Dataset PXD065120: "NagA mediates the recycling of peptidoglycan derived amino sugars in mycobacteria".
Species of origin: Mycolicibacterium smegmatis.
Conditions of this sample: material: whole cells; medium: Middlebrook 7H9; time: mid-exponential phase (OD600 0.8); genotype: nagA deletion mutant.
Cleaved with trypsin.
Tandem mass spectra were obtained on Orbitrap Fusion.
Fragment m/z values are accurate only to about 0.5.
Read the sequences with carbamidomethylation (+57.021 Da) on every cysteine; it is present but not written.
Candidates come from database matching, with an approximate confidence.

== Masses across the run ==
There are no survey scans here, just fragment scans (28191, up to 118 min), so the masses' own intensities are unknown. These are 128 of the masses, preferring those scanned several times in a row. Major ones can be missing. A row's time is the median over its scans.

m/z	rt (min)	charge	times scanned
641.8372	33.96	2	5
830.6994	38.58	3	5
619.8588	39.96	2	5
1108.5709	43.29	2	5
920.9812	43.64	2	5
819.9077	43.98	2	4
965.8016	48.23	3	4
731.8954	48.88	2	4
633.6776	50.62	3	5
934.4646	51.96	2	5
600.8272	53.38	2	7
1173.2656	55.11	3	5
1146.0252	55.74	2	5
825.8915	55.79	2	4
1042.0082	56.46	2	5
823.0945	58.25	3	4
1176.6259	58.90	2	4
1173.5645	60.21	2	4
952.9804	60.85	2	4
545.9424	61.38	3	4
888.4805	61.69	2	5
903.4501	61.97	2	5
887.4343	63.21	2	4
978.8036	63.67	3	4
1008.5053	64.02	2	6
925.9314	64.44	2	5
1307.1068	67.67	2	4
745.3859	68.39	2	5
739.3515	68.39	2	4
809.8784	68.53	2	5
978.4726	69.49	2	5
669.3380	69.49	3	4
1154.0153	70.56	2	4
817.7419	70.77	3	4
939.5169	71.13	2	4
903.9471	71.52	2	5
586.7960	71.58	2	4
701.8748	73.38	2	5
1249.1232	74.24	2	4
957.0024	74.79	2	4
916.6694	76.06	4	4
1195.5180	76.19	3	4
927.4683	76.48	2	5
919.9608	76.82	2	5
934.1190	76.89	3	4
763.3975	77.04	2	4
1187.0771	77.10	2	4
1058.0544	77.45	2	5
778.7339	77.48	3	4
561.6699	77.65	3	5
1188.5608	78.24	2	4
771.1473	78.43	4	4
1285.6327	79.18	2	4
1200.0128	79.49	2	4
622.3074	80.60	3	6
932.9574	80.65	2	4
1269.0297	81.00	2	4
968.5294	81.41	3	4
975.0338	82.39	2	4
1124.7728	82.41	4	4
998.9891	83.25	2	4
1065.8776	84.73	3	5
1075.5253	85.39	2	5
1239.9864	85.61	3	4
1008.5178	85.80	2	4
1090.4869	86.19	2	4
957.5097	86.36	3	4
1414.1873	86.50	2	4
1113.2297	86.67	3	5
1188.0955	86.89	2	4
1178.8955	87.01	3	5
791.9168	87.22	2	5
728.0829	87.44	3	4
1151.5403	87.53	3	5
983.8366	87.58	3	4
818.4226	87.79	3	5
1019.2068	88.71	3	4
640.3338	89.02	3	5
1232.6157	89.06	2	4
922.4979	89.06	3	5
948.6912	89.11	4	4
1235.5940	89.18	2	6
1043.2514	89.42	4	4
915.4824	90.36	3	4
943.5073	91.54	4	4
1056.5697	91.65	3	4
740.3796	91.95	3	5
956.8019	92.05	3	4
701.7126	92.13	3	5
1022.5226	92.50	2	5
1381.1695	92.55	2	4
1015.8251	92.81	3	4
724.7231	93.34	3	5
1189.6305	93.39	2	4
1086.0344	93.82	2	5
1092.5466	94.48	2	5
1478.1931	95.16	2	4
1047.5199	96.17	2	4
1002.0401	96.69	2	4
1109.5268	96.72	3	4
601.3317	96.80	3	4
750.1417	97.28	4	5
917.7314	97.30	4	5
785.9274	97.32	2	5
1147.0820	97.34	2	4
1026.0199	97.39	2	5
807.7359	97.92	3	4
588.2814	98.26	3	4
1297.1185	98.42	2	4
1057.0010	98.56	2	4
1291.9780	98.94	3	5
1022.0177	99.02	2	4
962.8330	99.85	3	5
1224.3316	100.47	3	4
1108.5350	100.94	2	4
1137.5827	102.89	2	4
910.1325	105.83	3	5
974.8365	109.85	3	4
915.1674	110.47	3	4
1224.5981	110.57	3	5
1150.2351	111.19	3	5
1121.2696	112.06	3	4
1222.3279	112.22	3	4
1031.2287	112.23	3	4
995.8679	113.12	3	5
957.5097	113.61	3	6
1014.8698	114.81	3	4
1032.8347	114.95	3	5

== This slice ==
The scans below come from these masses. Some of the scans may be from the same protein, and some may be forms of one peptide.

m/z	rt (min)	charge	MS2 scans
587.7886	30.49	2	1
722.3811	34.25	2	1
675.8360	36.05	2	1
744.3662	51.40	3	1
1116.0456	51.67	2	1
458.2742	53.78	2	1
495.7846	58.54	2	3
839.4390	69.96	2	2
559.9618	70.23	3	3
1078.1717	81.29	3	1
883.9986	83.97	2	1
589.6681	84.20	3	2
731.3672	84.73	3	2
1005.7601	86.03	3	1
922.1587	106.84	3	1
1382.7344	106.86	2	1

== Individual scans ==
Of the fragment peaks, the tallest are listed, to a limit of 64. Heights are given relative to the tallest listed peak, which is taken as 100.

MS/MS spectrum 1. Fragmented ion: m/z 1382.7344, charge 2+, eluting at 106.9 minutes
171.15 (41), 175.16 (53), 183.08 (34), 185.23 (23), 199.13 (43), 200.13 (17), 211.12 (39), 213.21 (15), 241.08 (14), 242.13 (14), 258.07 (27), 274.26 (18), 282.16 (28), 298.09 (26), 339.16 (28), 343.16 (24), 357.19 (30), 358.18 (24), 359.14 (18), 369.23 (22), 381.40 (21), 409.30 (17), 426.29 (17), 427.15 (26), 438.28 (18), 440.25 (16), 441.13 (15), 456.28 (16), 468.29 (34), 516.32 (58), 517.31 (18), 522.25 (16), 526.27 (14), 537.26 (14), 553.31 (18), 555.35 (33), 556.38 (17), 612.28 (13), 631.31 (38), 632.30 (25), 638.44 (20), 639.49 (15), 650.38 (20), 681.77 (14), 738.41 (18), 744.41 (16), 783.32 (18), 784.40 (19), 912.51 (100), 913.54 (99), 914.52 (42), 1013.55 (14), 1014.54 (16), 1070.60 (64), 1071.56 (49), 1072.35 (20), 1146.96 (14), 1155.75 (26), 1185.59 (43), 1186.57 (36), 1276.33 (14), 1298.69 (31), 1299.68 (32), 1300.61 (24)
Plausible peptides:
1) VVLGSPLAGESLDEVIDGTPAIDEIVR (99%)
From: assimilatory sulfite reductase (ferredoxin) (MSMEI_4414, I7FQ98)
Identified fragments:
171.15 41 a2+
175.16 53 y1+
183.08 34 unassigned
185.23 23 unassigned
199.13 43 b2+
200.13 17 unassigned
211.12 39 unassigned
213.21 15 unassigned
241.08 14 unassigned
242.13 14 unassigned
258.07 27 unassigned
274.26 18 y2+
282.16 28 unassigned
298.09 26 unassigned
339.16 28 unassigned
343.16 24 unassigned
357.19 30 unassigned
358.18 24 unassigned
359.14 18 unassigned
369.23 22 b4+
381.40 21 unassigned
409.30 17 unassigned
426.29 17 unassigned
427.15 26 unassigned
438.28 18 b5-H2O+
440.25 16 unassigned
441.13 15 unassigned
456.28 16 b5+
468.29 34 unassigned
516.32 58 y4+
517.31 18 y4+ isotope
522.25 16 unassigned
526.27 14 unassigned
537.26 14 unassigned
553.31 18 b6+
555.35 33 unassigned
556.38 17 unassigned
612.28 13 unassigned
631.31 38 y5+
632.30 25 unassigned
638.44 20 a7+
639.49 15 unassigned
650.38 20 unassigned
681.77 14 unassigned
738.41 18 unassigned
744.41 16 y6+
783.32 18 unassigned
784.40 19 unassigned
912.51 100 y8+
913.54 99 unassigned
914.52 42 unassigned
1013.55 14 y9+
1014.54 16 y19++
1070.60 64 y10+
1071.56 49 y10+ isotope
1072.35 20 unassigned
1146.96 14 unassigned
1155.75 26 unassigned
1185.59 43 y11+
1186.57 36 y11+ isotope
1276.33 14 unassigned
1298.69 31 y12+
1299.68 32 unassigned
1300.61 24 unassigned

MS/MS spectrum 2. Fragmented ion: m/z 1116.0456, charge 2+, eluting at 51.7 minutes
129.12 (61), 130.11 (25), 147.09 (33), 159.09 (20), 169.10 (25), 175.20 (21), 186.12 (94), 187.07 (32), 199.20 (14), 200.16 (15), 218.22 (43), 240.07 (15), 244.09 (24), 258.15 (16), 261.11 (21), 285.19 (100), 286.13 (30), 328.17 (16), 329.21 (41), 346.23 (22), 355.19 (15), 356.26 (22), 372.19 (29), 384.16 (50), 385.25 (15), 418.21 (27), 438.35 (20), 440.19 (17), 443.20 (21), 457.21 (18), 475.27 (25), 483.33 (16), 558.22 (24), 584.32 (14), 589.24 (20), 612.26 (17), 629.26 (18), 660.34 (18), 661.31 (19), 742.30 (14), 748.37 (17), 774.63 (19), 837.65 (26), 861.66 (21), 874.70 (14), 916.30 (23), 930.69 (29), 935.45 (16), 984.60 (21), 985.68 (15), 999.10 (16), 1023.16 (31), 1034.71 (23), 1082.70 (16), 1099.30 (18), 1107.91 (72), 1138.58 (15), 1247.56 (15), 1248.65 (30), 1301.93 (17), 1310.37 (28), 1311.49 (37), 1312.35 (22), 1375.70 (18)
Plausible peptides:
1) GEGQWALGYREPLNANEQAK (99%)
From: assimilatory sulfite reductase (ferredoxin) (MSMEI_4414, I7FQ98)
Identified fragments:
129.12 61 y1-H2O+
130.11 25 unassigned
147.09 33 y1+
159.09 20 unassigned
169.10 25 b2-H2O+
175.20 21 unassigned
186.12 94 unassigned
187.07 32 unassigned
199.20 14 unassigned
200.16 15 y2-H2O+
218.22 43 y2+
240.07 15 unassigned
244.09 24 b3+
258.15 16 unassigned
261.11 21 unassigned
285.19 100 unassigned
286.13 30 unassigned
328.17 16 y3-H2O+
329.21 41 y3-NH3+
346.23 22 y3+
355.19 15 b4-NH3+
356.26 22 unassigned
372.19 29 b4+
384.16 50 unassigned
385.25 15 unassigned
418.21 27 unassigned
438.35 20 unassigned
440.19 17 unassigned
443.20 21 unassigned
457.21 18 y4-H2O+
475.27 25 y4+
483.33 16 unassigned
558.22 24 b5+
584.32 14 unassigned
589.24 20 y5+
612.26 17 b6-NH3+
629.26 18 b6+
660.34 18 y6+
661.31 19 unassigned
742.30 14 b7+
748.37 17 unassigned
774.63 19 unassigned
837.65 26 y15++
861.66 21 unassigned
874.70 14 unassigned
916.30 23 unassigned
930.69 29 y16++
935.45 16 unassigned
984.60 21 y9+
985.68 15 y9+ isotope
999.10 16 unassigned
1023.16 31 y18++
1034.71 23 unassigned
1082.70 16 unassigned
1099.30 18 unassigned
1107.91 72 p-NH3++
1138.58 15 unassigned
1247.56 15 b11+
1248.65 30 unassigned
1301.93 17 unassigned
1310.37 28 unassigned
1311.49 37 unassigned
1312.35 22 unassigned
1375.70 18 unassigned

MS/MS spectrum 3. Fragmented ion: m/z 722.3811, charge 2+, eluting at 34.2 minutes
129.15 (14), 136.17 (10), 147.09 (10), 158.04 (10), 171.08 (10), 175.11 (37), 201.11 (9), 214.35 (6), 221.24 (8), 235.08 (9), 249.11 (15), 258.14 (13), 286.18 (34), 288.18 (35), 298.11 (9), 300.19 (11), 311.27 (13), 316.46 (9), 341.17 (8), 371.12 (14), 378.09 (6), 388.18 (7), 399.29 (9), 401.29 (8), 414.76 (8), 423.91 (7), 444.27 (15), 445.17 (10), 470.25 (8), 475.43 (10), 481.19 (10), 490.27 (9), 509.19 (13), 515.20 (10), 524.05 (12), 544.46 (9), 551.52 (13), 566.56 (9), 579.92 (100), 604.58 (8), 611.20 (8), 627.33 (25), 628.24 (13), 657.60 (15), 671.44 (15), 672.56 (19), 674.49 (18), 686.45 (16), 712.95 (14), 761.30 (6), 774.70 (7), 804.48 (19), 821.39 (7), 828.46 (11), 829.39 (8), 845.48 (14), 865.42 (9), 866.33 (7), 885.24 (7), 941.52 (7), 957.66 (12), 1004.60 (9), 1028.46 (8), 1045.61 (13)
Plausible peptides:
1) VADLAEAAGSDRIR (99%)
From: assimilatory sulfite reductase (ferredoxin) (MSMEI_4414, I7FQ98)
Identified fragments:
129.15 14 unassigned
136.17 10 unassigned
147.09 10 unassigned
158.04 10 unassigned
171.08 10 b2+
175.11 37 y1+
201.11 9 unassigned
214.35 6 unassigned
221.24 8 unassigned
235.08 9 unassigned
249.11 15 unassigned
258.14 13 a3+
286.18 34 b3+
288.18 35 y2+
298.11 9 unassigned
300.19 11 unassigned
311.27 13 unassigned
316.46 9 unassigned
341.17 8 unassigned
371.12 14 unassigned
378.09 6 unassigned
388.18 7 y7++
399.29 9 b4+
401.29 8 unassigned
414.76 8 unassigned
423.91 7 unassigned
444.27 15 y3+
445.17 10 unassigned
470.25 8 b5+
475.43 10 unassigned
481.19 10 unassigned
490.27 9 unassigned
509.19 13 unassigned
515.20 10 unassigned
524.05 12 unassigned
544.46 9 unassigned
551.52 13 unassigned
566.56 9 unassigned
579.92 100 y11++
604.58 8 unassigned
611.20 8 unassigned
627.33 25 unassigned
628.24 13 unassigned
657.60 15 unassigned
671.44 15 unassigned
672.56 19 unassigned
674.49 18 unassigned
686.45 16 unassigned
712.95 14 unassigned
761.30 6 unassigned
774.70 7 unassigned
804.48 19 unassigned
821.39 7 unassigned
828.46 11 y8-NH3+
829.39 8 y8-NH3+ isotope
845.48 14 y8+
865.42 9 unassigned
866.33 7 unassigned
885.24 7 unassigned
941.52 7 unassigned
957.66 12 unassigned
1004.60 9 unassigned
1028.46 8 unassigned
1045.61 13 y10+

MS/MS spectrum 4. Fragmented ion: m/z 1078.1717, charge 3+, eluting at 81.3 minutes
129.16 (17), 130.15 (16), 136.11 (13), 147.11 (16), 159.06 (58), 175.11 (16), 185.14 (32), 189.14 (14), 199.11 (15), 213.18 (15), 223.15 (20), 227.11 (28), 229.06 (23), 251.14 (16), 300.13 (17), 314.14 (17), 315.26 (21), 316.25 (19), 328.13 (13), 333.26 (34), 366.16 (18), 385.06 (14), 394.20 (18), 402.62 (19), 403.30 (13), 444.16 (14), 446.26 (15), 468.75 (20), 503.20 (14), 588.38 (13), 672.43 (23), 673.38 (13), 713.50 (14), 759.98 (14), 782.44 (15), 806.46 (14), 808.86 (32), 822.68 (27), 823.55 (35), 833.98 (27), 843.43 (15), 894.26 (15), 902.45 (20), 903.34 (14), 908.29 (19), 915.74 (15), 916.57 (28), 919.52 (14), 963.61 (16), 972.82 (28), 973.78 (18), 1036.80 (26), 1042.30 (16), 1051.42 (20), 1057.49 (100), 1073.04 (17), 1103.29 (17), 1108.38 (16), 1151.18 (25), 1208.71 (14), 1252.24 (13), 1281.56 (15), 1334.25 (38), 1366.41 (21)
Plausible peptides:
1) DTADISDRENVQYHWIQVENM(+15.99)PEIWK (90%)
From: assimilatory sulfite reductase (ferredoxin) (MSMEI_4414, I7FQ98)
Identified fragments:
129.16 17 y1-H2O+
130.15 16 unassigned
136.11 13 Imm-Y
147.11 16 y1+
159.06 58 Imm-W
175.11 16 unassigned
185.14 32 unassigned
189.14 14 a2+
199.11 15 b2-H2O+
213.18 15 unassigned
223.15 20 unassigned
227.11 28 unassigned
229.06 23 unassigned
251.14 16 unassigned
300.13 17 unassigned
314.14 17 unassigned
315.26 21 y2-H2O+
316.25 19 unassigned
328.13 13 unassigned
333.26 34 y2+
366.16 18 unassigned
385.06 14 b4-H2O+
394.20 18 unassigned
402.62 19 unassigned
403.30 13 b4+
444.16 14 unassigned
446.26 15 y3+
468.75 20 unassigned
503.20 14 unassigned
588.38 13 unassigned
672.43 23 y5+
673.38 13 y5+ isotope
713.50 14 unassigned
759.98 14 unassigned
782.44 15 unassigned
806.46 14 unassigned
808.86 32 unassigned
822.68 27 unassigned
823.55 35 unassigned
833.98 27 unassigned
843.43 15 unassigned
894.26 15 unassigned
902.45 20 unassigned
903.34 14 unassigned
908.29 19 unassigned
915.74 15 unassigned
916.57 28 unassigned
919.52 14 unassigned
963.61 16 b16-H2O++
972.82 28 b16++
973.78 18 unassigned
1036.80 26 b17++
1042.30 16 unassigned
1051.42 20 unassigned
1057.49 100 unassigned
1073.04 17 unassigned
1103.29 17 unassigned
1108.38 16 unassigned
1151.18 25 unassigned
1208.71 14 unassigned
1252.24 13 unassigned
1281.56 15 b21++
1334.25 38 unassigned
1366.41 21 unassigned

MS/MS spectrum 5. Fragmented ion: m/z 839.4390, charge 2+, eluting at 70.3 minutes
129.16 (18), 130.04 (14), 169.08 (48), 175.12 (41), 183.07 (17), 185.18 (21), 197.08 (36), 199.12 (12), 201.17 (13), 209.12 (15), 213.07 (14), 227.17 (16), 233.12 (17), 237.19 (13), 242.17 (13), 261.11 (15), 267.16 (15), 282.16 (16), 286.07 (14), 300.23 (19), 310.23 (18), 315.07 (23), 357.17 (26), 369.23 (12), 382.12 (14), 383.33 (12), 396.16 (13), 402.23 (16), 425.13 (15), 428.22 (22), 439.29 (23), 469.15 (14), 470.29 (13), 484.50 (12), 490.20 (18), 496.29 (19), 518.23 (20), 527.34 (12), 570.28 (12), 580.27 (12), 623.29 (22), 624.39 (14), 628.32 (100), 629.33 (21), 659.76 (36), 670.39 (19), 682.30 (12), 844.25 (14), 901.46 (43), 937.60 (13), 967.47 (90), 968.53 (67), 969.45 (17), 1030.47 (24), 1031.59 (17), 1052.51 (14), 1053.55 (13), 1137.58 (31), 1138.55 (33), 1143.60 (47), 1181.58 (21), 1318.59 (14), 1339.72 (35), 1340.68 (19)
Plausible peptides:
1) AGLDALGLPSTPSHWR (95%)
From: assimilatory sulfite reductase (ferredoxin) (MSMEI_4414, I7FQ98)
Identified fragments:
129.16 18 b2+
130.04 14 unassigned
169.08 48 unassigned
175.12 41 y1+
183.07 17 unassigned
185.18 21 unassigned
197.08 36 unassigned
199.12 12 unassigned
201.17 13 unassigned
209.12 15 unassigned
213.07 14 unassigned
227.17 16 unassigned
233.12 17 unassigned
237.19 13 unassigned
242.17 13 b3+
261.11 15 unassigned
267.16 15 unassigned
282.16 16 unassigned
286.07 14 unassigned
300.23 19 unassigned
310.23 18 unassigned
315.07 23 unassigned
357.17 26 b4+
369.23 12 unassigned
382.12 14 unassigned
383.33 12 unassigned
396.16 13 unassigned
402.23 16 unassigned
425.13 15 unassigned
428.22 22 b5+
439.29 23 unassigned
469.15 14 unassigned
470.29 13 unassigned
484.50 12 y8++
490.20 18 unassigned
496.29 19 unassigned
518.23 20 unassigned
527.34 12 unassigned
570.28 12 a7+
580.27 12 b7-H2O+
623.29 22 unassigned
624.39 14 unassigned
628.32 100 unassigned
629.33 21 unassigned
659.76 36 unassigned
670.39 19 unassigned
682.30 12 y5+
844.25 14 unassigned
901.46 43 unassigned
937.60 13 unassigned
967.47 90 y8+
968.53 67 y8+ isotope
969.45 17 unassigned
1030.47 24 unassigned
1031.59 17 unassigned
1052.51 14 unassigned
1053.55 13 unassigned
1137.58 31 y10+
1138.55 33 unassigned
1143.60 47 unassigned
1181.58 21 unassigned
1318.59 14 unassigned
1339.72 35 unassigned
1340.68 19 unassigned

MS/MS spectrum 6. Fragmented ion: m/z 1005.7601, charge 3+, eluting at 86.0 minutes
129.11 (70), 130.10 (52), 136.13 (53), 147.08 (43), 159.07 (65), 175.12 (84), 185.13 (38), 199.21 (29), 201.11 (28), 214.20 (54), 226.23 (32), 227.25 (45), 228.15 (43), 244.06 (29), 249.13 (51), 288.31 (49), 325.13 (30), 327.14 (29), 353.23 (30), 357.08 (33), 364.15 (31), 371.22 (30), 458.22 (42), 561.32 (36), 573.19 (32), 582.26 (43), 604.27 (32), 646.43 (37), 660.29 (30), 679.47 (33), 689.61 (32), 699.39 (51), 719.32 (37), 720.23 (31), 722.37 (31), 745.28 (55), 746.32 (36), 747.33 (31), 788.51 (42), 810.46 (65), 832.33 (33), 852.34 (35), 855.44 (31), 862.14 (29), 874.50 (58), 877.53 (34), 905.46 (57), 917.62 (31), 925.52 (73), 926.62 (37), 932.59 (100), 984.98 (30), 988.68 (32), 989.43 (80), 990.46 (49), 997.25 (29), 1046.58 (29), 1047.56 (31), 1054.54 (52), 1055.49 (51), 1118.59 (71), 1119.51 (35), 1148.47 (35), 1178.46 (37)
Plausible peptides:
1) KPGYDGTWTGDENTDM(+15.99)LEDEYFM(+15.99)LR (99%)
From: assimilatory sulfite reductase (ferredoxin) (MSMEI_4414, I7FQ98)
Identified fragments:
129.11 70 unassigned
130.10 52 unassigned
136.13 53 Imm-Y
147.08 43 unassigned
159.07 65 Imm-W
175.12 84 y1+
185.13 38 unassigned
199.21 29 unassigned
201.11 28 unassigned
214.20 54 unassigned
226.23 32 b2+
227.25 45 unassigned
228.15 43 unassigned
244.06 29 unassigned
249.13 51 unassigned
288.31 49 y2+
325.13 30 unassigned
327.14 29 unassigned
353.23 30 unassigned
357.08 33 unassigned
364.15 31 unassigned
371.22 30 unassigned
458.22 42 unassigned
561.32 36 b5+
573.19 32 unassigned
582.26 43 y4+
604.27 32 unassigned
646.43 37 unassigned
660.29 30 unassigned
679.47 33 unassigned
689.61 32 unassigned
699.39 51 unassigned
719.32 37 b7+
720.23 31 unassigned
722.37 31 unassigned
745.28 55 y5+
746.32 36 unassigned
747.33 31 unassigned
788.51 42 unassigned
810.46 65 unassigned
832.33 33 unassigned
852.34 35 unassigned
855.44 31 unassigned
862.14 29 unassigned
874.50 58 y6+
877.53 34 unassigned
905.46 57 b8+
917.62 31 unassigned
925.52 73 unassigned
926.62 37 unassigned
932.59 100 unassigned
984.98 30 unassigned
988.68 32 unassigned
989.43 80 y7+
990.46 49 y7+ isotope
997.25 29 y16-NH3++
1046.58 29 b10-NH3+
1047.56 31 unassigned
1054.54 52 unassigned
1055.49 51 unassigned
1118.59 71 y8+
1119.51 35 y8+ isotope
1148.47 35 unassigned
1178.46 37 b11+

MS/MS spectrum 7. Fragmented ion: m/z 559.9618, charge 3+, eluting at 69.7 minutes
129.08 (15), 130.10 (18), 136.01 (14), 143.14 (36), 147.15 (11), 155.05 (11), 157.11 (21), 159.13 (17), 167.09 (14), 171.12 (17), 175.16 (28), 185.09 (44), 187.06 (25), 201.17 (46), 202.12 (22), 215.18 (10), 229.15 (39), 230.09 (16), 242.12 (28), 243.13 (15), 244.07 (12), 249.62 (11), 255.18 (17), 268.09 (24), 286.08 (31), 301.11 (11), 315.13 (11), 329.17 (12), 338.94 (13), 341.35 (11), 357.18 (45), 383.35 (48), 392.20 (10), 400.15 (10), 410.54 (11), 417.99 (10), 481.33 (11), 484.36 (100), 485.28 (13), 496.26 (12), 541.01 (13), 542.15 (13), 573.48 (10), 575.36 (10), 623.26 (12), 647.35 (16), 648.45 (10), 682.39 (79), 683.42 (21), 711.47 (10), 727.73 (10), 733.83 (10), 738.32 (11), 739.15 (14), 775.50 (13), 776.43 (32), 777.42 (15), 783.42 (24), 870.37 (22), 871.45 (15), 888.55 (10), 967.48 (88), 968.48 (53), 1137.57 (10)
The same neutral mass as scan 5, in a different charge state. Recurring here: scan 5's b2+, b3+, b4+, y1+, y5+, y8+, y8++ and y10+.
Plausible peptides:
1) AGLDALGLPSTPSHWR (99%)
From: assimilatory sulfite reductase (ferredoxin) (MSMEI_4414, I7FQ98)
Identified fragments:
129.08 15 b2+
130.10 18 unassigned
136.01 14 unassigned
143.14 36 unassigned
147.15 11 unassigned
155.05 11 unassigned
157.11 21 y1-H2O+
159.13 17 Imm-W
167.09 14 unassigned
171.12 17 unassigned
175.16 28 y1+
185.09 44 unassigned
187.06 25 unassigned
201.17 46 unassigned
202.12 22 unassigned
215.18 10 unassigned
229.15 39 unassigned
230.09 16 unassigned
242.12 28 b3+
243.13 15 unassigned
244.07 12 unassigned
249.62 11 y3++
255.18 17 unassigned
268.09 24 unassigned
286.08 31 unassigned
301.11 11 unassigned
315.13 11 unassigned
329.17 12 a4+
338.94 13 unassigned
341.35 11 unassigned
357.18 45 b4+
383.35 48 unassigned
392.20 10 y6++
400.15 10 unassigned
410.54 11 unassigned
417.99 10 unassigned
481.33 11 unassigned
484.36 100 y8++
485.28 13 unassigned
496.26 12 unassigned
541.01 13 y9++
542.15 13 unassigned
573.48 10 unassigned
575.36 10 unassigned
623.26 12 unassigned
647.35 16 unassigned
648.45 10 unassigned
682.39 79 y5+
683.42 21 y5+ isotope
711.47 10 b8+
727.73 10 unassigned
733.83 10 unassigned
738.32 11 unassigned
739.15 14 unassigned
775.50 13 y14++
776.43 32 unassigned
777.42 15 unassigned
783.42 24 y6+
870.37 22 y7+
871.45 15 y7+ isotope
888.55 10 unassigned
967.48 88 y8+
968.48 53 y8+ isotope
1137.57 10 y10+

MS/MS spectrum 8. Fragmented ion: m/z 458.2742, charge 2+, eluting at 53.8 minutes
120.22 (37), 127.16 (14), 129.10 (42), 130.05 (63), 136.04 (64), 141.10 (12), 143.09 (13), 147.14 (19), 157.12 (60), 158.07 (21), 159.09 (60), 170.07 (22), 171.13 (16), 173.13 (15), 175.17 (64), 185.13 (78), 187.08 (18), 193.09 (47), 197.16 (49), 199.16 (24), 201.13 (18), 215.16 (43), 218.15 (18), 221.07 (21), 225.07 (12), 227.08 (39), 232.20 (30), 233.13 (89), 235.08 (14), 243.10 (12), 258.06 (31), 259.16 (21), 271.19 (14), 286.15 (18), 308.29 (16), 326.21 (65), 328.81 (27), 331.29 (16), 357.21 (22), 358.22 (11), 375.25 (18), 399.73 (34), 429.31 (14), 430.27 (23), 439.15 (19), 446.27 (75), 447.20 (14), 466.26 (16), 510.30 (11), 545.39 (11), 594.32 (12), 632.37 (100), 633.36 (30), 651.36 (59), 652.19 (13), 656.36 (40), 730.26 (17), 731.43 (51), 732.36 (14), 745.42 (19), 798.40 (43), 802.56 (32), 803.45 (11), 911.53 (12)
Plausible peptides:
1) LAVWAVTR (99%)
From: O-ureido-D-serine cyclo-ligase (MSMEI_3028, I7G1A1)
Identified fragments:
120.22 37 unassigned
127.16 14 unassigned
129.10 42 unassigned
130.05 63 unassigned
136.04 64 unassigned
141.10 12 unassigned
143.09 13 unassigned
147.14 19 unassigned
157.12 60 a2+
158.07 21 unassigned
159.09 60 Imm-W
170.07 22 unassigned
171.13 16 unassigned
173.13 15 unassigned
175.17 64 y1+
185.13 78 b2+
187.08 18 unassigned
193.09 47 unassigned
197.16 49 unassigned
199.16 24 unassigned
201.13 18 unassigned
215.16 43 unassigned
218.15 18 unassigned
221.07 21 unassigned
225.07 12 unassigned
227.08 39 unassigned
232.20 30 unassigned
233.13 89 unassigned
235.08 14 unassigned
243.10 12 unassigned
258.06 31 unassigned
259.16 21 unassigned
271.19 14 unassigned
286.15 18 unassigned
308.29 16 unassigned
326.21 65 unassigned
328.81 27 unassigned
331.29 16 unassigned
357.21 22 y3-H2O+ or y6-H2O++
358.22 11 unassigned
375.25 18 y3+
399.73 34 unassigned
429.31 14 y4-NH3+
430.27 23 unassigned
439.15 19 unassigned
446.27 75 y4+
447.20 14 y4+ isotope
466.26 16 unassigned
510.30 11 unassigned
545.39 11 unassigned
594.32 12 unassigned
632.37 100 y5+
633.36 30 y5+ isotope
651.36 59 unassigned
652.19 13 unassigned
656.36 40 unassigned
730.26 17 unassigned
731.43 51 y6+
732.36 14 y6+ isotope
745.42 19 unassigned
798.40 43 unassigned
802.56 32 y7+
803.45 11 y7+ isotope
911.53 12 unassigned

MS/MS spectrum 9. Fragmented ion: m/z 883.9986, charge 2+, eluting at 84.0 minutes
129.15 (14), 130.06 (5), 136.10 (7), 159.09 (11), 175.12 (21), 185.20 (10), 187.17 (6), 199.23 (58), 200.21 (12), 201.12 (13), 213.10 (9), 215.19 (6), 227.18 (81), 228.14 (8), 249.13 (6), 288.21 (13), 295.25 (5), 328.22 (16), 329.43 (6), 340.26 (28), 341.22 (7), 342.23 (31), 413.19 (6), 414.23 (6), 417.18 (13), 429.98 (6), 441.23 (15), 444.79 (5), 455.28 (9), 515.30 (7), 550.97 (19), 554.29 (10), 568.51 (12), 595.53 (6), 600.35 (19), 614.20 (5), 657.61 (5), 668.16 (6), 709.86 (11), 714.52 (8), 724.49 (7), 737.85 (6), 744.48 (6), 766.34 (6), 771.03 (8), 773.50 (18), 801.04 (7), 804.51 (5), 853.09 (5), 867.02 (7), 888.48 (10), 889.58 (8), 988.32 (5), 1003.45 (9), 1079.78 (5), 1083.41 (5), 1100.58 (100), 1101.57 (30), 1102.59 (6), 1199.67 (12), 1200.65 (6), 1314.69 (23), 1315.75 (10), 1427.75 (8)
Plausible peptides:
1) LIILDVPDDKIDELR (99%)
From: assimilatory sulfite reductase (ferredoxin) (MSMEI_4414, I7FQ98)
Identified fragments:
129.15 14 unassigned
130.06 5 unassigned
136.10 7 unassigned
159.09 11 unassigned
175.12 21 y1+
185.20 10 unassigned
187.17 6 unassigned
199.23 58 a2+
200.21 12 unassigned
201.12 13 unassigned
213.10 9 unassigned
215.19 6 unassigned
227.18 81 b2+
228.14 8 unassigned
249.13 6 unassigned
288.21 13 y2+
295.25 5 unassigned
328.22 16 unassigned
329.43 6 unassigned
340.26 28 b3+
341.22 7 unassigned
342.23 31 unassigned
413.19 6 unassigned
414.23 6 unassigned
417.18 13 y3+
429.98 6 unassigned
441.23 15 unassigned
444.79 5 y7++
455.28 9 unassigned
515.30 7 y4-NH3+
550.97 19 y9++
554.29 10 unassigned
568.51 12 b5+
595.53 6 unassigned
600.35 19 y10++
614.20 5 unassigned
657.61 5 unassigned
668.16 6 unassigned
709.86 11 unassigned
714.52 8 y12++
724.49 7 unassigned
737.85 6 unassigned
744.48 6 unassigned
766.34 6 unassigned
771.03 8 y13++
773.50 18 y6+
801.04 7 unassigned
804.51 5 unassigned
853.09 5 unassigned
867.02 7 unassigned
888.48 10 y7+
889.58 8 unassigned
988.32 5 unassigned
1003.45 9 y8+
1079.78 5 unassigned
1083.41 5 unassigned
1100.58 100 y9+
1101.57 30 y9+ isotope
1102.59 6 unassigned
1199.67 12 y10+
1200.65 6 y10+ isotope
1314.69 23 y11+
1315.75 10 y11+ isotope
1427.75 8 y12+

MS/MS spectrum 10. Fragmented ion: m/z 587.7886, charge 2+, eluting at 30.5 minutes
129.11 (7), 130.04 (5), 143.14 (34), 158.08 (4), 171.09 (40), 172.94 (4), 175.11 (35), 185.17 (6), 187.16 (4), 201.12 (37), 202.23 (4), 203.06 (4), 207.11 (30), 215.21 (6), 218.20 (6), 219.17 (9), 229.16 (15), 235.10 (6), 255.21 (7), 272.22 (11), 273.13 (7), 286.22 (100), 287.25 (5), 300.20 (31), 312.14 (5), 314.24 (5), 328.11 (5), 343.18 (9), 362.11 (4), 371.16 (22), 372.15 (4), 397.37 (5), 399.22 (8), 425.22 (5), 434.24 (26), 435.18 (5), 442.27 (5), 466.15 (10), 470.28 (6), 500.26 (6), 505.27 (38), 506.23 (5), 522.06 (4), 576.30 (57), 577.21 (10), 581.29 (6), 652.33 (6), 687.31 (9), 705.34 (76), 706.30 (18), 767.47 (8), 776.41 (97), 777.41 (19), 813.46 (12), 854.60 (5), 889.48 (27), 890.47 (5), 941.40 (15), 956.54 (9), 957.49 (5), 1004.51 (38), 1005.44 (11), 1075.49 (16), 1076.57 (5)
Relative to scan 3, the neutral mass is about 269.18 Da lighter. The peaks in common include scan 3's b2+, b3+, b4+, b5+ and y1+. Moved by the same mass: that scan's y8+ to 576.30 (y6+ here), y10+ to 776.41 (y8+ here).
Plausible peptides:
1) VADLAEAAGSDR (99%)
From: assimilatory sulfite reductase (ferredoxin) (MSMEI_4414, I7FQ98)
Identified fragments:
129.11 7 unassigned
130.04 5 unassigned
143.14 34 a2+
158.08 4 y1-NH3+
171.09 40 b2+
172.94 4 unassigned
175.11 35 y1+
185.17 6 unassigned
187.16 4 unassigned
201.12 37 unassigned
202.23 4 unassigned
203.06 4 unassigned
207.11 30 unassigned
215.21 6 unassigned
218.20 6 unassigned
219.17 9 unassigned
229.16 15 unassigned
235.10 6 unassigned
255.21 7 unassigned
272.22 11 y2-H2O+
273.13 7 unassigned
286.22 100 b3+
287.25 5 unassigned
300.20 31 unassigned
312.14 5 unassigned
314.24 5 unassigned
328.11 5 unassigned
343.18 9 unassigned
362.11 4 unassigned
371.16 22 unassigned
372.15 4 unassigned
397.37 5 unassigned
399.22 8 b4+
425.22 5 unassigned
434.24 26 y4+
435.18 5 y4+ isotope
442.27 5 a5+
466.15 10 unassigned
470.28 6 b5+
500.26 6 unassigned
505.27 38 y5+
506.23 5 y5+ isotope
522.06 4 unassigned
576.30 57 y6+
577.21 10 y6+ isotope
581.29 6 b6-H2O+
652.33 6 b7-H2O+
687.31 9 y7-H2O+
705.34 76 y7+
706.30 18 y7+ isotope
767.47 8 unassigned
776.41 97 y8+
777.41 19 y8+ isotope
813.46 12 unassigned
854.60 5 unassigned
889.48 27 y9+
890.47 5 y9+ isotope
941.40 15 unassigned
956.54 9 unassigned
957.49 5 unassigned
1004.51 38 y10+
1005.44 11 y10+ isotope
1075.49 16 y11+
1076.57 5 y11+ isotope

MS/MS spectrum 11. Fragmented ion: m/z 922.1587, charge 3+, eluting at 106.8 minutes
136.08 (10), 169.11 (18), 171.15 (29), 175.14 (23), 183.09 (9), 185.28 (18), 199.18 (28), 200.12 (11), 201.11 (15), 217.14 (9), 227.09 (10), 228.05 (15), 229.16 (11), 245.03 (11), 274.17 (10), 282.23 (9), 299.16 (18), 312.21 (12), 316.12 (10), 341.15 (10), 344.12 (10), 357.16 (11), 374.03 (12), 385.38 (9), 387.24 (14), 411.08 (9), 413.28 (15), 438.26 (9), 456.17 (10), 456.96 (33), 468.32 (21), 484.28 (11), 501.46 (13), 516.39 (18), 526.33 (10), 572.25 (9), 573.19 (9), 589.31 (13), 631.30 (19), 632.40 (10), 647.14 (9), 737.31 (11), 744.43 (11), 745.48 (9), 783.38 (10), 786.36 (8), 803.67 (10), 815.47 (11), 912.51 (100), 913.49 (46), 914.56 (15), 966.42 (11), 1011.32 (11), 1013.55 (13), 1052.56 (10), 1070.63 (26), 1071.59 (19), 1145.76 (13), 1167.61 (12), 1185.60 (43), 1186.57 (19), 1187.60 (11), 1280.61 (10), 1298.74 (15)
Same neutral mass as scan 1, at another charge and at about the same time. Recurring here: scan 1's y4+, y5+, y6+, y8+, y9+, y10+, y11+ and y12+.
Plausible peptides:
1) VVLGSPLAGESLDEVIDGTPAIDEIVR (99%)
From: assimilatory sulfite reductase (ferredoxin) (MSMEI_4414, I7FQ98)
Identified fragments:
136.08 10 unassigned
169.11 18 unassigned
171.15 29 a2+
175.14 23 y1+
183.09 9 unassigned
185.28 18 unassigned
199.18 28 b2+
200.12 11 unassigned
201.11 15 unassigned
217.14 9 unassigned
227.09 10 unassigned
228.05 15 unassigned
229.16 11 unassigned
245.03 11 unassigned
274.17 10 y2+
282.23 9 unassigned
299.16 18 unassigned
312.21 12 b3+
316.12 10 unassigned
341.15 10 unassigned
344.12 10 unassigned
357.16 11 unassigned
374.03 12 unassigned
385.38 9 unassigned
387.24 14 y3+
411.08 9 unassigned
413.28 15 unassigned
438.26 9 b5-H2O+
456.17 10 unassigned
456.96 33 y8++
468.32 21 unassigned
484.28 11 unassigned
501.46 13 unassigned
516.39 18 y4+
526.33 10 unassigned
572.25 9 unassigned
573.19 9 unassigned
589.31 13 unassigned
631.30 19 y5+
632.40 10 y5+ isotope
647.14 9 unassigned
737.31 11 unassigned
744.43 11 y6+
745.48 9 unassigned
783.38 10 unassigned
786.36 8 unassigned
803.67 10 unassigned
815.47 11 y7+
912.51 100 y8+
913.49 46 y8+ isotope
914.56 15 unassigned
966.42 11 unassigned
1011.32 11 b21++
1013.55 13 y9+
1052.56 10 y10-H2O+
1070.63 26 y10+
1071.59 19 y10+ isotope
1145.76 13 unassigned
1167.61 12 y11-H2O+
1185.60 43 y11+
1186.57 19 y11+ isotope
1187.60 11 unassigned
1280.61 10 unassigned
1298.74 15 y12+

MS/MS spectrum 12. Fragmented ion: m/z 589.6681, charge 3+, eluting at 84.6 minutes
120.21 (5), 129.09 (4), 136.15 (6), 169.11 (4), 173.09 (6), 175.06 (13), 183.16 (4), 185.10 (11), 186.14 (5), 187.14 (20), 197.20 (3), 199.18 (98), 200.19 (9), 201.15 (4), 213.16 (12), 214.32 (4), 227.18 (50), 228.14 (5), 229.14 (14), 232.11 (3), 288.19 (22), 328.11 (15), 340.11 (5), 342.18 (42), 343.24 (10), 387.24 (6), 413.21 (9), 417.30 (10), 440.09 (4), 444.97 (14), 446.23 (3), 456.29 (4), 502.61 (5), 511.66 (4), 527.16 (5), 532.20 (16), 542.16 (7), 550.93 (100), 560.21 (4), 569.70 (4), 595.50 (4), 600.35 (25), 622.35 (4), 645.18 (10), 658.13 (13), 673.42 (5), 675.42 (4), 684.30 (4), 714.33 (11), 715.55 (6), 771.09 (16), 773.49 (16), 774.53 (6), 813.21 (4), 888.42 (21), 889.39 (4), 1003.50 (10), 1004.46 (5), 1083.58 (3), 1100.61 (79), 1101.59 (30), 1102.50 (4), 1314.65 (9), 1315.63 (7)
The same neutral mass as scan 9, in a different charge state. Shared peaks include that scan's y7++, y8+, y9+, y9++, y10++, y11+, y12++ and y13++.
Plausible peptides:
1) LIILDVPDDKIDELR (99%)
From: assimilatory sulfite reductase (ferredoxin) (MSMEI_4414, I7FQ98)
Identified fragments:
120.21 5 unassigned
129.09 4 unassigned
136.15 6 unassigned
169.11 4 unassigned
173.09 6 unassigned
175.06 13 y1+
183.16 4 unassigned
185.10 11 unassigned
186.14 5 unassigned
187.14 20 unassigned
197.20 3 unassigned
199.18 98 a2+
200.19 9 unassigned
201.15 4 unassigned
213.16 12 unassigned
214.32 4 unassigned
227.18 50 b2+
228.14 5 unassigned
229.14 14 unassigned
232.11 3 unassigned
288.19 22 y2+
328.11 15 unassigned
340.11 5 b3+
342.18 42 unassigned
343.24 10 unassigned
387.24 6 y6++
413.21 9 unassigned
417.30 10 y3+
440.09 4 unassigned
444.97 14 y7++
446.23 3 unassigned
456.29 4 unassigned
502.61 5 unassigned
511.66 4 unassigned
527.16 5 unassigned
532.20 16 y4+
542.16 7 unassigned
550.93 100 y9++
560.21 4 unassigned
569.70 4 unassigned
595.50 4 unassigned
600.35 25 y10++
622.35 4 unassigned
645.18 10 unassigned
658.13 13 y11++
673.42 5 unassigned
675.42 4 unassigned
684.30 4 unassigned
714.33 11 y12++
715.55 6 unassigned
771.09 16 y13++
773.49 16 y6+
774.53 6 y6+ isotope
813.21 4 unassigned
888.42 21 y7+
889.39 4 y7+ isotope
1003.50 10 y8+
1004.46 5 y8+ isotope
1083.58 3 unassigned
1100.61 79 y9+
1101.59 30 y9+ isotope
1102.50 4 unassigned
1314.65 9 y11+
1315.63 7 y11+ isotope

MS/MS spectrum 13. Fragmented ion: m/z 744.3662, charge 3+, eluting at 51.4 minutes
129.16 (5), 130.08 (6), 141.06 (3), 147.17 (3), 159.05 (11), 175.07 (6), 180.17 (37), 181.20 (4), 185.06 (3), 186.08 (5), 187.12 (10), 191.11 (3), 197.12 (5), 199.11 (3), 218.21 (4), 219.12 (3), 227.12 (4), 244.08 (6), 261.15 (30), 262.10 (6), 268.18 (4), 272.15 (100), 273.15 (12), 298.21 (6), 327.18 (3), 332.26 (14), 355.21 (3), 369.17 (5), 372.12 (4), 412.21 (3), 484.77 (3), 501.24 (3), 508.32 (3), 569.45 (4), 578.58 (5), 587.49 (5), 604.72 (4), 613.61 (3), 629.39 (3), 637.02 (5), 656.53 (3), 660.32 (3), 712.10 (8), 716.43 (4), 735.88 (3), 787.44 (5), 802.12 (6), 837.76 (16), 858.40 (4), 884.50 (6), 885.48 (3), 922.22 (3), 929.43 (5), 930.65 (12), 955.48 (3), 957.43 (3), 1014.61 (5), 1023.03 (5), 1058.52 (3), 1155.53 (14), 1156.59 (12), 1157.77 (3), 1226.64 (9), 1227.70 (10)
Same neutral mass as scan 2, in a different charge state and at about the same time. Shared peaks include that scan's b4+, b6+, y1+, y2+, y6+, y15++, y16++ and y18++.
Plausible peptides:
1) GEGQWALGYREPLNANEQAK (90%)
From: assimilatory sulfite reductase (ferredoxin) (MSMEI_4414, I7FQ98)
Identified fragments:
129.16 5 y1-H2O+
130.08 6 y1-NH3+
141.06 3 unassigned
147.17 3 y1+
159.05 11 Imm-W
175.07 6 unassigned
180.17 37 unassigned
181.20 4 unassigned
185.06 3 unassigned
186.08 5 unassigned
187.12 10 b2+
191.11 3 unassigned
197.12 5 unassigned
199.11 3 unassigned
218.21 4 y2+
219.12 3 unassigned
227.12 4 unassigned
244.08 6 b3+
261.15 30 unassigned
262.10 6 unassigned
268.18 4 unassigned
272.15 100 unassigned
273.15 12 unassigned
298.21 6 unassigned
327.18 3 unassigned
332.26 14 unassigned
355.21 3 b4-NH3+
369.17 5 unassigned
372.12 4 b4+
412.21 3 unassigned
484.77 3 unassigned
501.24 3 unassigned
508.32 3 unassigned
569.45 4 unassigned
578.58 5 unassigned
587.49 5 unassigned
604.72 4 unassigned
613.61 3 unassigned
629.39 3 b6+
637.02 5 unassigned
656.53 3 unassigned
660.32 3 y6+
712.10 8 unassigned
716.43 4 unassigned
735.88 3 unassigned
787.44 5 unassigned
802.12 6 y14++
837.76 16 y15++
858.40 4 unassigned
884.50 6 unassigned
885.48 3 unassigned
922.22 3 unassigned
929.43 5 unassigned
930.65 12 y16++
955.48 3 unassigned
957.43 3 unassigned
1014.61 5 unassigned
1023.03 5 y18++
1058.52 3 unassigned
1155.53 14 unassigned
1156.59 12 unassigned
1157.77 3 unassigned
1226.64 9 unassigned
1227.70 10 unassigned

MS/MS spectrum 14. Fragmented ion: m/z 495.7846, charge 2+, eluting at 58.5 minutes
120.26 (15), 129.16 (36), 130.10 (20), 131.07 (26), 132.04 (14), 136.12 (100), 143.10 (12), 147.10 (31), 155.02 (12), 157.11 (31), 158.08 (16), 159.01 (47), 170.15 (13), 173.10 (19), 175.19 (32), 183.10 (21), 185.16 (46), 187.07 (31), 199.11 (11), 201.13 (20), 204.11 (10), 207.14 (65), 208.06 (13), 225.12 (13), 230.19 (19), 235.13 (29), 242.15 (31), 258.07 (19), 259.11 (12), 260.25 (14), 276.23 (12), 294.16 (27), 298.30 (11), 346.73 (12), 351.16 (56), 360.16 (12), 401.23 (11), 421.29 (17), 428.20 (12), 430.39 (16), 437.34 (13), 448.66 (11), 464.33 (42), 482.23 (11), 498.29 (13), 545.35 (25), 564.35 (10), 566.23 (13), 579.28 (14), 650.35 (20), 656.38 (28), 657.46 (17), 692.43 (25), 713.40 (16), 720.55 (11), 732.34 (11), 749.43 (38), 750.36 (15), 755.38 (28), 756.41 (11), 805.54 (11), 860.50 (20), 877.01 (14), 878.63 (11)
Plausible peptides:
1) IQVADIGFK (99%)
From: assimilatory sulfite reductase (ferredoxin) (MSMEI_4414, I7FQ98)
Identified fragments:
120.26 15 unassigned
129.16 36 y1-H2O+
130.10 20 unassigned
131.07 26 unassigned
132.04 14 unassigned
136.12 100 unassigned
143.10 12 unassigned
147.10 31 y1+
155.02 12 unassigned
157.11 31 unassigned
158.08 16 unassigned
159.01 47 unassigned
170.15 13 unassigned
173.10 19 unassigned
175.19 32 unassigned
183.10 21 unassigned
185.16 46 unassigned
187.07 31 unassigned
199.11 11 unassigned
201.13 20 unassigned
204.11 10 unassigned
207.14 65 unassigned
208.06 13 unassigned
225.12 13 b2-NH3+
230.19 19 unassigned
235.13 29 unassigned
242.15 31 b2+
258.07 19 unassigned
259.11 12 unassigned
260.25 14 unassigned
276.23 12 unassigned
294.16 27 y2+
298.30 11 unassigned
346.73 12 unassigned
351.16 56 y3+
360.16 12 unassigned
401.23 11 unassigned
421.29 17 unassigned
428.20 12 unassigned
430.39 16 unassigned
437.34 13 unassigned
448.66 11 unassigned
464.33 42 y4+
482.23 11 unassigned
498.29 13 unassigned
545.35 25 unassigned
564.35 10 unassigned
566.23 13 unassigned
579.28 14 y5+
650.35 20 y6+
656.38 28 unassigned
657.46 17 unassigned
692.43 25 unassigned
713.40 16 unassigned
720.55 11 unassigned
732.34 11 y7-NH3+
749.43 38 y7+
750.36 15 y7+ isotope
755.38 28 unassigned
756.41 11 unassigned
805.54 11 unassigned
860.50 20 y8-NH3+
877.01 14 unassigned
878.63 11 unassigned

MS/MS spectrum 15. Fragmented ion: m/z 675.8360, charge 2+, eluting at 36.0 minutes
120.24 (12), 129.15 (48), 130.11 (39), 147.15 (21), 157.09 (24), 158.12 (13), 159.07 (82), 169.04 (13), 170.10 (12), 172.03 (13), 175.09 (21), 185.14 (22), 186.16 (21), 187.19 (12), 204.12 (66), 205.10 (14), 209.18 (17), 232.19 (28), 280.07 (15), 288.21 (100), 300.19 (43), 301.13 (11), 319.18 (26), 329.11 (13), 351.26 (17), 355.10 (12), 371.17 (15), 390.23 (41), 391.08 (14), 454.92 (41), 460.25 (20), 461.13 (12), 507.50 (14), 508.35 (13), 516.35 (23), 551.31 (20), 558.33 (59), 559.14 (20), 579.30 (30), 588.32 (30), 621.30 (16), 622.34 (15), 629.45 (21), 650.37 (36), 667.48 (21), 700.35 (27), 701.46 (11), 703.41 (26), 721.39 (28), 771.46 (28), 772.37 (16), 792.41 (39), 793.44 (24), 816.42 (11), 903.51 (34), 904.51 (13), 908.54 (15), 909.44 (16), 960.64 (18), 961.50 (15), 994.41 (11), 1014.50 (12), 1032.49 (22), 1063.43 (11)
Plausible peptides:
1) NGFESIDKGDLR (99%)
From: assimilatory sulfite reductase (ferredoxin) (MSMEI_4414, I7FQ98)
Identified fragments:
120.24 12 Imm-F
129.15 48 unassigned
130.11 39 unassigned
147.15 21 unassigned
157.09 24 y1-H2O+
158.12 13 unassigned
159.07 82 unassigned
169.04 13 unassigned
170.10 12 unassigned
172.03 13 b2+
175.09 21 y1+
185.14 22 unassigned
186.16 21 unassigned
187.19 12 unassigned
204.12 66 unassigned
205.10 14 unassigned
209.18 17 unassigned
232.19 28 unassigned
280.07 15 unassigned
288.21 100 y2+
300.19 43 unassigned
301.13 11 unassigned
319.18 26 b3+
329.11 13 unassigned
351.26 17 unassigned
355.10 12 unassigned
371.17 15 unassigned
390.23 41 unassigned
391.08 14 unassigned
454.92 41 unassigned
460.25 20 y4+
461.13 12 unassigned
507.50 14 unassigned
508.35 13 unassigned
516.35 23 unassigned
551.31 20 unassigned
558.33 59 unassigned
559.14 20 unassigned
579.30 30 unassigned
588.32 30 y5+
621.30 16 unassigned
622.34 15 unassigned
629.45 21 unassigned
650.37 36 unassigned
667.48 21 unassigned
700.35 27 unassigned
701.46 11 unassigned
703.41 26 y6+
721.39 28 unassigned
771.46 28 unassigned
772.37 16 unassigned
792.41 39 unassigned
793.44 24 unassigned
816.42 11 y7+
903.51 34 y8+
904.51 13 y8+ isotope
908.54 15 unassigned
909.44 16 unassigned
960.64 18 unassigned
961.50 15 unassigned
994.41 11 unassigned
1014.50 12 y9-H2O+
1032.49 22 y9+
1063.43 11 b10+

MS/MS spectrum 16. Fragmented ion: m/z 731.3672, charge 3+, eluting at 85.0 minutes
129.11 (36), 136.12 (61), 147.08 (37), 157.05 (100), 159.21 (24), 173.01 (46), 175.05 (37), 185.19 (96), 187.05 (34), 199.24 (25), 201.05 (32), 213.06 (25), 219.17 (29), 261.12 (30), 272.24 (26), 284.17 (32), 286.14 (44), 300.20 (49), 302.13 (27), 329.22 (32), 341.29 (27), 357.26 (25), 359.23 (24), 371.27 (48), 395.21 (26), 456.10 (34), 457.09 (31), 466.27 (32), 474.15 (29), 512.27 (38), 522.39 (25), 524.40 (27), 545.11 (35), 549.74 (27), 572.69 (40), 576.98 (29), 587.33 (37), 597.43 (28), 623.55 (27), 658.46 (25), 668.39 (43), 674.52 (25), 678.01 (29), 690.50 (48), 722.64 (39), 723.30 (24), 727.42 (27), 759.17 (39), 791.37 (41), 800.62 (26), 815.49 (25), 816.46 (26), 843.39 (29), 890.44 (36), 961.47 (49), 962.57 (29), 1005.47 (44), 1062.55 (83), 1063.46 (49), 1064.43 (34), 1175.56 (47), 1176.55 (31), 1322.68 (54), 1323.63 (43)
Plausible peptides:
1) IADGETALVFLGGEESHAFTK (99%)
From: O-ureido-D-serine cyclo-ligase (MSMEI_3028, I7G1A1)
Identified fragments:
129.11 36 y1-H2O+
136.12 61 unassigned
147.08 37 y1+
157.05 100 unassigned
159.21 24 unassigned
173.01 46 unassigned
175.05 37 unassigned
185.19 96 b2+
187.05 34 unassigned
199.24 25 unassigned
201.05 32 unassigned
213.06 25 unassigned
219.17 29 unassigned
261.12 30 unassigned
272.24 26 a3+
284.17 32 unassigned
286.14 44 unassigned
300.20 49 b3+
302.13 27 y5++
329.22 32 unassigned
341.29 27 unassigned
357.26 25 b4+
359.23 24 unassigned
371.27 48 unassigned
395.21 26 y3+
456.10 34 unassigned
457.09 31 unassigned
466.27 32 y4+
474.15 29 unassigned
512.27 38 y14+++
522.39 25 unassigned
524.40 27 unassigned
545.11 35 unassigned
549.74 27 unassigned
572.69 40 unassigned
576.98 29 unassigned
587.33 37 b6+
597.43 28 unassigned
623.55 27 unassigned
658.46 25 b7+
668.39 43 unassigned
674.52 25 unassigned
678.01 29 unassigned
690.50 48 y6+
722.64 39 unassigned
723.30 24 unassigned
727.42 27 unassigned
759.17 39 unassigned
791.37 41 unassigned
800.62 26 unassigned
815.49 25 unassigned
816.46 26 unassigned
843.39 29 unassigned
890.44 36 unassigned
961.47 49 unassigned
962.57 29 unassigned
1005.47 44 y9+
1062.55 83 y10+
1063.46 49 y10+ isotope
1064.43 34 unassigned
1175.56 47 y11+
1176.55 31 y11+ isotope
1322.68 54 y12+
1323.63 43 y12+ isotope

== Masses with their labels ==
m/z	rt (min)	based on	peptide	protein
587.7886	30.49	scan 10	VADLAEAAGSDR	assimilatory sulfite reductase (ferredoxin) (I7FQ98)
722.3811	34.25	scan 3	VADLAEAAGSDRIR	assimilatory sulfite reductase (ferredoxin) (I7FQ98)
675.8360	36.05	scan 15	NGFESIDKGDLR	assimilatory sulfite reductase (ferredoxin) (I7FQ98)
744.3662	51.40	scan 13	GEGQWALGYREPLNANEQAK	assimilatory sulfite reductase (ferredoxin) (I7FQ98)
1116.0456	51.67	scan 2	GEGQWALGYREPLNANEQAK	assimilatory sulfite reductase (ferredoxin) (I7FQ98)
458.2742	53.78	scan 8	LAVWAVTR	O-ureido-D-serine cyclo-ligase (I7G1A1)
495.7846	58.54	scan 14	IQVADIGFK	assimilatory sulfite reductase (ferredoxin) (I7FQ98)
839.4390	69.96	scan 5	AGLDALGLPSTPSHWR	assimilatory sulfite reductase (ferredoxin) (I7FQ98)
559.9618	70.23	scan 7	AGLDALGLPSTPSHWR	assimilatory sulfite reductase (ferredoxin) (I7FQ98)
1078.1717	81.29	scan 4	DTADISDRENVQYHWIQVENM(+15.99)PEIWK	assimilatory sulfite reductase (ferredoxin) (I7FQ98)
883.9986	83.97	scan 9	LIILDVPDDKIDELR	assimilatory sulfite reductase (ferredoxin) (I7FQ98)
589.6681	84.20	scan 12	LIILDVPDDKIDELR	assimilatory sulfite reductase (ferredoxin) (I7FQ98)
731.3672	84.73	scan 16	IADGETALVFLGGEESHAFTK	O-ureido-D-serine cyclo-ligase (I7G1A1)
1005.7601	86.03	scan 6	KPGYDGTWTGDENTDM(+15.99)LEDEYFM(+15.99)LR	assimilatory sulfite reductase (ferredoxin) (I7FQ98)
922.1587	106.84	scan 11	VVLGSPLAGESLDEVIDGTPAIDEIVR	assimilatory sulfite reductase (ferredoxin) (I7FQ98)
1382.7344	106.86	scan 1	VVLGSPLAGESLDEVIDGTPAIDEIVR	assimilatory sulfite reductase (ferredoxin) (I7FQ98)

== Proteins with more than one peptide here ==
- Scans 1, 2, 3, 4, 5, 6, 7, 9, 10, 11, 12, 13, 14 and 15: 10 peptides of assimilatory sulfite reductase (ferredoxin) (MSMEI_4414, I7FQ98). These scans cover residues 26-45, 64-75, 88-112, 138-163, 182-208, 376-389, 396-426 and 485-493 of its 569 residues.
- Scans 8 and 16: 2 peptides of O-ureido-D-serine cyclo-ligase (MSMEI_3028, I7G1A1). These scans cover residues 180-200 and 239-246 of its 319 residues.